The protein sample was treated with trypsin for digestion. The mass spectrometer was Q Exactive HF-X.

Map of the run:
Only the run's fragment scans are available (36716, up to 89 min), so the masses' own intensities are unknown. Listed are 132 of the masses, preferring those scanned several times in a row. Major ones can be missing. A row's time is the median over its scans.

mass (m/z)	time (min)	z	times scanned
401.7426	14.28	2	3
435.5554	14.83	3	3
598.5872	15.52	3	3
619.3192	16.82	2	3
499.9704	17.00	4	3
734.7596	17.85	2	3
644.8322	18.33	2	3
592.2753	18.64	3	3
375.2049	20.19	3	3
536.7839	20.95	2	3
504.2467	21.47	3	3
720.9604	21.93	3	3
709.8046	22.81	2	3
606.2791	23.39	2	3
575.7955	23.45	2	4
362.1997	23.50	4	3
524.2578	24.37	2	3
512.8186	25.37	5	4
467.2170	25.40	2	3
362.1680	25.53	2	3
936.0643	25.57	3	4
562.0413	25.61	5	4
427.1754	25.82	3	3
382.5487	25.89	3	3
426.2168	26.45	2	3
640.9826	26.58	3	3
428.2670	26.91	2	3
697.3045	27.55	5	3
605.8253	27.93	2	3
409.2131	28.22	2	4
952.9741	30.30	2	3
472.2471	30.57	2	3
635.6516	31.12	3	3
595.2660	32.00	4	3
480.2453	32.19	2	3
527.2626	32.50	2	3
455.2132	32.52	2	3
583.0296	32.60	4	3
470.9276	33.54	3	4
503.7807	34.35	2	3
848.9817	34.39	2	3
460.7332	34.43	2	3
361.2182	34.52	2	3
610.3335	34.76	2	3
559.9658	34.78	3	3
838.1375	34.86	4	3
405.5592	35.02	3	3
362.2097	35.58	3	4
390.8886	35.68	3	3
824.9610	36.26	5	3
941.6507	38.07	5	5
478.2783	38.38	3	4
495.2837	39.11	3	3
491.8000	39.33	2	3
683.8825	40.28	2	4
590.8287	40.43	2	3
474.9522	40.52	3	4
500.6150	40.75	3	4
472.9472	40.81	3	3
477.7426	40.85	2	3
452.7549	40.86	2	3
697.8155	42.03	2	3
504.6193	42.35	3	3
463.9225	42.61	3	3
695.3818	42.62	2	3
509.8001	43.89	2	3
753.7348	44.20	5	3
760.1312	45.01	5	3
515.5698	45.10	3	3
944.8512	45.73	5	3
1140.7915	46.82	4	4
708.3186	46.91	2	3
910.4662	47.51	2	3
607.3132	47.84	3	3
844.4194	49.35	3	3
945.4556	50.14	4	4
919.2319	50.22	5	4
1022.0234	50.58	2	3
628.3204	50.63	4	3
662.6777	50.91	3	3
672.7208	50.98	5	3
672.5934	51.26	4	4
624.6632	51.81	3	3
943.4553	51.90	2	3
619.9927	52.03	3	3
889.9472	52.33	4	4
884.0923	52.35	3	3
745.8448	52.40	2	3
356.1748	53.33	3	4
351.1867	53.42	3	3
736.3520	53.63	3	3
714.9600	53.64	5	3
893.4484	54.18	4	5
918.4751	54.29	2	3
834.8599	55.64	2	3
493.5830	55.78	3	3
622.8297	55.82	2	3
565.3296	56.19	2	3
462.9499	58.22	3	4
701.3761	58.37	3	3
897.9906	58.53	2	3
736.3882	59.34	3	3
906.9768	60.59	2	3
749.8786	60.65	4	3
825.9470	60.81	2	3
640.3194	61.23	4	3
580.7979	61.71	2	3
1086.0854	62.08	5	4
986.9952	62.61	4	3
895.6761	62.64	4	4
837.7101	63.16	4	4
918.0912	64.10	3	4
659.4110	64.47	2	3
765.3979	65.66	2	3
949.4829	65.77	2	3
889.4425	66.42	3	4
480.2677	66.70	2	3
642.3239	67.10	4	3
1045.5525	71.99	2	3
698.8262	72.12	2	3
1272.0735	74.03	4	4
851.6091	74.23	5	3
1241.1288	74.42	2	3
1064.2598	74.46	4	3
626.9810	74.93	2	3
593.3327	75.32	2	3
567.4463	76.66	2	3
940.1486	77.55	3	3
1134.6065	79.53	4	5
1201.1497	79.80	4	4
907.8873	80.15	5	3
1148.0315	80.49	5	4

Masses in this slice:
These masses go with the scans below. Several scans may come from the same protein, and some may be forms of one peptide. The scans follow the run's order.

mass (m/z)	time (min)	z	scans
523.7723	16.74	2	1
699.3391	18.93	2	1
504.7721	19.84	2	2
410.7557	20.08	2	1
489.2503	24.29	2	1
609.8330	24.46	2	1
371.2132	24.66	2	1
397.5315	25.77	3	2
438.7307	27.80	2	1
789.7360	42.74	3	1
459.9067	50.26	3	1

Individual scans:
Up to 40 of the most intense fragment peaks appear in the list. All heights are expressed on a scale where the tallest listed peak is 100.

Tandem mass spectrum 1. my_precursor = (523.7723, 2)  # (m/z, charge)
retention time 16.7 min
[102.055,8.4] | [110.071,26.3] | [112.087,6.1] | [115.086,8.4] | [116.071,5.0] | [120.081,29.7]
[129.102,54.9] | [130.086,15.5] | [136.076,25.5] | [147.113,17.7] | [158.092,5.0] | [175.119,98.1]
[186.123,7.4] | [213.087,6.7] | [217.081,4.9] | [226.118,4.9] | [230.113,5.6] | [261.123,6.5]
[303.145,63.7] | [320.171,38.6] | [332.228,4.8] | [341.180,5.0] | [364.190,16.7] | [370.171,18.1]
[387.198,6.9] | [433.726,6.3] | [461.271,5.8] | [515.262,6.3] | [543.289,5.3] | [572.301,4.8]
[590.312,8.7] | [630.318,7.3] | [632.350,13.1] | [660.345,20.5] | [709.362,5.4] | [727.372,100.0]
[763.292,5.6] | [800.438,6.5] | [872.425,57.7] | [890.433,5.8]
Likeliest peptide: YRPSGVPDR
Estimated confidence: 98%
Other contenders: nothing close
Peak identities: 727.372 y7; 175.119 y1; 303.145 b2-NH3; 872.425 b8; 320.171 b2; 136.076 Y immonium; 660.345 b6; 370.171 y3-NH3; 364.190 y7²⁺; 632.350 a6; 630.318 y6; 387.198 y3; 213.087 int. PD; 433.726 y8-NH3²⁺; 515.262 p-NH3²⁺; 112.087 R-NH3 immonium; 709.362 y7-H2O; 543.289 y5; 341.180 int. PSGV; 158.092 y1-NH3

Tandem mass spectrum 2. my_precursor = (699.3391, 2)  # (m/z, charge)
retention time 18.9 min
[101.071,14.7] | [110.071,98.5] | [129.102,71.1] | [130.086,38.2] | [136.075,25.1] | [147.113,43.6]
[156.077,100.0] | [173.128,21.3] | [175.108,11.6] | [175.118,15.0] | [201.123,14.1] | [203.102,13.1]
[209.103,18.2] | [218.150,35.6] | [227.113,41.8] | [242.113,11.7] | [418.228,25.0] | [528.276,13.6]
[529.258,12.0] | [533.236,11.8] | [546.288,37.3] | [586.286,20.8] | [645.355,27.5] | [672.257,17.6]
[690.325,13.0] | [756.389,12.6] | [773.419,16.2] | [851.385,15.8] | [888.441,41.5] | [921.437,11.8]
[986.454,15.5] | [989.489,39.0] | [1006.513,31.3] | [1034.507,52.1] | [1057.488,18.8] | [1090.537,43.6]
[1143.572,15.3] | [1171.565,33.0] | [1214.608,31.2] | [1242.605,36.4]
Likeliest peptide: NMATRPYSIHAH
Estimated confidence: 75%
Other contenders: something unlisted (prob. 25%)
Peak identities: 156.077 y1; 110.071 H immonium; 1034.507 b9; 227.113 y2; 1242.605 b11; 1171.565 b10; 1006.513 a9; 1214.608 a11; 136.075 Y immonium; 173.128 int. SI-CO; 586.286 b10²⁺; 209.103 y2-H2O; 1143.572 a10; 201.123 int. SI; 690.325 p-H2O²⁺

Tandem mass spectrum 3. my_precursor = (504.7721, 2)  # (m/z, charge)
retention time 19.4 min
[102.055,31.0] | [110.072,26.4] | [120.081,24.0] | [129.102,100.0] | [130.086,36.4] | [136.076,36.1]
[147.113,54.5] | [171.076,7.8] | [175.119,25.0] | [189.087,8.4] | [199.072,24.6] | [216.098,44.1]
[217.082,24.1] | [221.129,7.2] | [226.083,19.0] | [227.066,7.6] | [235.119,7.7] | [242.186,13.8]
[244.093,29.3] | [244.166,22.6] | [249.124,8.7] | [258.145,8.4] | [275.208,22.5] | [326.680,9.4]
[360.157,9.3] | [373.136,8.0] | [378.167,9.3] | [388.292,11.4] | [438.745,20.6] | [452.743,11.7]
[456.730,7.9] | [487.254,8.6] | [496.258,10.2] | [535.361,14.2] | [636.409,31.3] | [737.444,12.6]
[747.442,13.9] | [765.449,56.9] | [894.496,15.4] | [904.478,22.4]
Likeliest peptide: ENETFKLK
Estimated confidence: 99%
Other contenders: nothing close
Peak identities: 129.102 y1-H2O; 765.449 y6; 147.113 y1; 216.098 a2; 130.086 y1-NH3; 636.409 y5; 102.055 a1; 244.093 b2; 120.081 F immonium; 226.083 b2-H2O; 535.361 y4; 747.442 y6-H2O; 242.186 y2-H2O; 388.292 y3; 496.258 p-NH3²⁺; 360.157 int. ETF-H2O; 378.167 int. ETF; 249.124 int. TF; 373.136 b3; 227.066 b2-NH3; 221.129 int. TF-CO

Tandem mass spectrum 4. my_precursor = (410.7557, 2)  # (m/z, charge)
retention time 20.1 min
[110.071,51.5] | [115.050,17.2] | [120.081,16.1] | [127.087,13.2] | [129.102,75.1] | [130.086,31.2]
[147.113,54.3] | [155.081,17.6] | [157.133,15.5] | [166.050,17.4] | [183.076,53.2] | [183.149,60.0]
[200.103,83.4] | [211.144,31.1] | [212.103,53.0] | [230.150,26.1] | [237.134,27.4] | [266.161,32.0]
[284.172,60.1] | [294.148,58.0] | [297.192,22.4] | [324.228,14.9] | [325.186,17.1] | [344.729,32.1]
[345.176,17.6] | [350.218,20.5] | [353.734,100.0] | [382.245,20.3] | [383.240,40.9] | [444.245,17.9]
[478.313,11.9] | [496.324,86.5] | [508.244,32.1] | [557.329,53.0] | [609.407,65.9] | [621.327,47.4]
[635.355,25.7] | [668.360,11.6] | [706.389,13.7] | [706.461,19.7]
Likeliest peptide: NPILHVK
Estimated confidence: 85%
Other contenders: NPILVHK (prob. 15%)
Peak identities (best match): 353.734 y6²⁺; 496.324 y4; 129.102 y1-H2O; 609.407 y5; 183.149 int. PI-CO; 147.113 y1; 212.103 b2; 110.071 H immonium; 383.240 y3; 130.086 y1-NH3; 211.144 int. PI; 237.134 int. HV; 297.192 a3; 350.218 int. LHV; 706.461 y6; 325.186 b3; 324.228 int. PIL; 478.313 y4-H2O

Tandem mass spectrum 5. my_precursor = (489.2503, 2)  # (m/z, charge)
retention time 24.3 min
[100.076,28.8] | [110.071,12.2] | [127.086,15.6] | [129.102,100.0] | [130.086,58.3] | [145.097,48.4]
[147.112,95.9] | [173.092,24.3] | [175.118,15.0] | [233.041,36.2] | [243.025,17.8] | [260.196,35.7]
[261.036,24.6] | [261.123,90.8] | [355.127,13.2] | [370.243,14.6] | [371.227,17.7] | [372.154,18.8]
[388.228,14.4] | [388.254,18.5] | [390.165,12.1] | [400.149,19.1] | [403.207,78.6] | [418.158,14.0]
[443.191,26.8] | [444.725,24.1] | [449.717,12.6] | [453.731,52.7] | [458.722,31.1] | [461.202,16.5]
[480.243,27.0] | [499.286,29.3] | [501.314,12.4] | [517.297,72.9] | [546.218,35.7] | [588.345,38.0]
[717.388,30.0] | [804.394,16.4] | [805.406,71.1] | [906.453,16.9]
Likeliest peptide: M[+15.9949]ELAEQLK
Estimated confidence: 95%
Other contenders: nothing close
Peak identities: 129.102 y1-H2O; 147.112 y1; 517.297 y4; 130.086 y1-NH3; 260.196 y2; 499.286 y4-H2O; 480.243 p-H2O²⁺; 443.191 b4-H2O; 372.154 b3-H2O; 388.254 y3; 371.227 y3-NH3; 461.202 b4; 370.243 y3-H2O; 390.165 b3

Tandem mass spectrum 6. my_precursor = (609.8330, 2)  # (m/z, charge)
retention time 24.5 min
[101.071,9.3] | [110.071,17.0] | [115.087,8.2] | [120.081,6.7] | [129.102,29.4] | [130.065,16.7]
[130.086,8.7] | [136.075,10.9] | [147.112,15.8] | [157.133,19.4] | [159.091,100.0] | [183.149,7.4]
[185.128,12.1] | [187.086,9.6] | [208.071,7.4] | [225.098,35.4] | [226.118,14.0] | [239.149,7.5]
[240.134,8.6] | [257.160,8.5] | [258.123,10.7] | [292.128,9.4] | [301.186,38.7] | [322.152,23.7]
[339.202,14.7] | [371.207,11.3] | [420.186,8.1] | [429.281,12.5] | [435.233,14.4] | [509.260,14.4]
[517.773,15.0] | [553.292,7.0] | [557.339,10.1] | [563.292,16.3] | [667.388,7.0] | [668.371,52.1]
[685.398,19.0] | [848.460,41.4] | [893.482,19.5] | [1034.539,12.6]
Likeliest peptide: LAWYQQKPGK
Estimated confidence: 99%
Other contenders: nothing close
Peak identities: 159.091 W immonium; 668.371 y6-NH3; 848.460 y7; 301.186 y3; 129.102 y1-H2O; 157.133 a2; 685.398 y6; 147.112 y1; 517.773 y8²⁺; 509.260 y8-NH3²⁺; 1034.539 y8; 429.281 y4; 185.128 b2; 371.207 b3; 136.075 Y immonium; 258.123 int. AW; 557.339 y5; 292.128 int. YQ; 101.071 Q immonium; 130.086 y1-NH3; 257.160 int. QK; 420.186 int. YQQ; 553.292 y9²⁺

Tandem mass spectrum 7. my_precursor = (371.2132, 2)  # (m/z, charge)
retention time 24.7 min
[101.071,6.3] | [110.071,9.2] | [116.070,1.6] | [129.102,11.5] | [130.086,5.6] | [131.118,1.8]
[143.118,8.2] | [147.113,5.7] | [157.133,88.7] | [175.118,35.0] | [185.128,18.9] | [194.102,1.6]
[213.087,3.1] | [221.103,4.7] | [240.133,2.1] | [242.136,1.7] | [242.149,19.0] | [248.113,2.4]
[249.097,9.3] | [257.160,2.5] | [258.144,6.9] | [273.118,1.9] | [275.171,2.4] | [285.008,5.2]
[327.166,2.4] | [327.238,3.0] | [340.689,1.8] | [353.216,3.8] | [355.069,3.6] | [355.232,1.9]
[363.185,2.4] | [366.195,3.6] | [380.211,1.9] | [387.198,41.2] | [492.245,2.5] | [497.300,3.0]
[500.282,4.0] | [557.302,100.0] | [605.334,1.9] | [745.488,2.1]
Likeliest peptide: LAGIPDR
Estimated confidence: 75%
Other contenders: ALGLDPR (prob. 10%); something unlisted (prob. 15%)
Peak identities (best match): 557.302 y5; 157.133 a2; 387.198 y3; 175.118 y1; 242.149 b3; 185.128 b2; 500.282 y4; 213.087 int. PD; 327.238 a4; 273.118 y2-NH3; 355.232 b4

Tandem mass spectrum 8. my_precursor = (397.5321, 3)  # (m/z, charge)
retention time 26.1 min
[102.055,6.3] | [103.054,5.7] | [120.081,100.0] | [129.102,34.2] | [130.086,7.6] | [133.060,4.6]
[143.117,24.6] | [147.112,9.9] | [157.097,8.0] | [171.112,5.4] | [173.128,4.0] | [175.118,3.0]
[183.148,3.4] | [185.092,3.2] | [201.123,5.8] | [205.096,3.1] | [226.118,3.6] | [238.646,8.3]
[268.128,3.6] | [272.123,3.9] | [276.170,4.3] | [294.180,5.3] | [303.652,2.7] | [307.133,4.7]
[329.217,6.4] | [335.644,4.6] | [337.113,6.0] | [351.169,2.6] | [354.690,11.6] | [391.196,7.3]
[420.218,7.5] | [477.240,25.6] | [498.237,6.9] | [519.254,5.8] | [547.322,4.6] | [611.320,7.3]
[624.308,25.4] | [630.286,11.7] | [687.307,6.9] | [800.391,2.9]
Likeliest peptide: NLYLGH[+57.0215]SSDK
Estimated confidence: 35%
Other contenders: something unlisted (prob. 65%)
Peak identities: 129.102 y1-H2O; 630.286 y5; 147.112 y1; 130.086 y1-NH3; 391.196 b3; 687.307 y6; 307.133 y5-NH3²⁺; 335.644 y6-NH3²⁺; 800.391 y7

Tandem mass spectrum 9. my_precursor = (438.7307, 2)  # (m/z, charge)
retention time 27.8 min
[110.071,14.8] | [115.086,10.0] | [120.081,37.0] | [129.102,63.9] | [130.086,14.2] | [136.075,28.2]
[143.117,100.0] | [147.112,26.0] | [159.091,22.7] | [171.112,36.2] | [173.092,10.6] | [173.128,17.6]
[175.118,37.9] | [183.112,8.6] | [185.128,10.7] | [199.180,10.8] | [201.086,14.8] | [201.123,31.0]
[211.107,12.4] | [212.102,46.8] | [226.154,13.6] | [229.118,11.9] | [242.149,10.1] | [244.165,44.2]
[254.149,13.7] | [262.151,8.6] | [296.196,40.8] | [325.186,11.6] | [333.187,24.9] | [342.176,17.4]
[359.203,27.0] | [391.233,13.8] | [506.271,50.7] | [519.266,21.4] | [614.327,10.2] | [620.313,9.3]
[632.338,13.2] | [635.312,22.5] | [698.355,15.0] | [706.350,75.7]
Likeliest peptide: LGAGSSQTR
Estimated confidence: 90%
Other contenders: nothing close
Peak identities: 143.117 a2; 706.350 y7; 175.118 y1; 171.112 b2; 635.312 y6; 242.149 b3

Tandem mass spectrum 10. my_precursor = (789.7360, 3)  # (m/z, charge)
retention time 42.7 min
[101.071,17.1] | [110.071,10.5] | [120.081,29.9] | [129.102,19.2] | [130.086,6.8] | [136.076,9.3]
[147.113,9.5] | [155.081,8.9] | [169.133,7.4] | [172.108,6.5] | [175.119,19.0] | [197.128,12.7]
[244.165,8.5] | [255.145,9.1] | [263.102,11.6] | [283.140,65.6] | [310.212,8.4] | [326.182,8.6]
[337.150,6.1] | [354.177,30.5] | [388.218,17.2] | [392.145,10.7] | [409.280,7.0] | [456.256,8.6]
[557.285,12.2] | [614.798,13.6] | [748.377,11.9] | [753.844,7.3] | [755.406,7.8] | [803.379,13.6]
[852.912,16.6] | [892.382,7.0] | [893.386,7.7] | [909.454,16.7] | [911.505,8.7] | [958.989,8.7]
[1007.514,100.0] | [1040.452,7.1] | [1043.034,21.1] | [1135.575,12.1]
Likeliest peptide: PGQAPVLVVYDDSDRPSGIPER
Estimated confidence: 90%
Other contenders: nothing close
Peak identities: 1007.514 y18²⁺; 283.140 b3; 354.177 b4; 1043.034 y19²⁺; 175.119 y1; 101.071 Q immonium; 909.454 y16²⁺; 852.912 y15²⁺; 614.798 y11²⁺; 803.379 y14²⁺; 197.128 int. PV; 557.285 y10²⁺; 1135.575 y21²⁺; 136.076 Y immonium; 255.145 a3; 155.081 b2; 958.989 y17²⁺; 911.505 y8; 456.256 y8²⁺; 326.182 a4; 310.212 int. PVL; 755.406 y7; 169.133 int. PV-CO; 753.844 y13²⁺; 409.280 int. PVLV; 337.150 b4-NH3

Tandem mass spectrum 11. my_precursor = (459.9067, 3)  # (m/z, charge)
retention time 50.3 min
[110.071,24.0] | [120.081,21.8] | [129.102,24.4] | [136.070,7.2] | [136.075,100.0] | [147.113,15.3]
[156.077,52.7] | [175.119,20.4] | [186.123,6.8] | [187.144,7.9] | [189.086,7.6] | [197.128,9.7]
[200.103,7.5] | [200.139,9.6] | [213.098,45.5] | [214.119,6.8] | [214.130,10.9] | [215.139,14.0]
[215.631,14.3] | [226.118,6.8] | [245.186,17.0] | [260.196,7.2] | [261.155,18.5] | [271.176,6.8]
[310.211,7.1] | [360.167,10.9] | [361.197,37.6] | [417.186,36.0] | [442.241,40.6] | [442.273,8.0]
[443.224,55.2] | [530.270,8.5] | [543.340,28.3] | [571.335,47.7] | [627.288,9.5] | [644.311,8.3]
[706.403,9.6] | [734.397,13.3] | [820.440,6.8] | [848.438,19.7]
Likeliest peptide: GRFPLYNLGFGH
Estimated confidence: 99%
Other contenders: nothing close
Peak identities: 136.075 Y immonium; 156.077 y1; 571.335 b5; 213.098 y2; 361.197 b3; 417.186 y4; 543.340 a5; 110.071 H immonium; 120.081 F immonium; 848.438 b7; 734.397 b6; 360.167 y3; 214.130 b2; 706.403 a6; 627.288 y6-NH3; 530.270 y5; 644.311 y6; 820.440 a7

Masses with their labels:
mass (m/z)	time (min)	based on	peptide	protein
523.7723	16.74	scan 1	YRPSGVPDR	-
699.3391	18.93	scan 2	NMATRPYSIHAH (uncertain)	CP, if the peptide is right
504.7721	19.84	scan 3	ENETFKLK	-
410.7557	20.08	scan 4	NPILHVK	-
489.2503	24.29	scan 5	M[+15.9949]ELAEQLK	-
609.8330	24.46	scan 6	LAWYQQKPGK	Immunoglobulin kappa light chain (P0DOX7) (or a close relative)
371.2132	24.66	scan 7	LAGIPDR (uncertain)	-
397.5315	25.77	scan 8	NLYLGH[+57.0215]SSDK (only a guess)	-
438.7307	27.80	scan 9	LGAGSSQTR	-
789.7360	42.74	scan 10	PGQAPVLVVYDDSDRPSGIPER	-
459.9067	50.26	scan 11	GRFPLYNLGFGH	ITIH1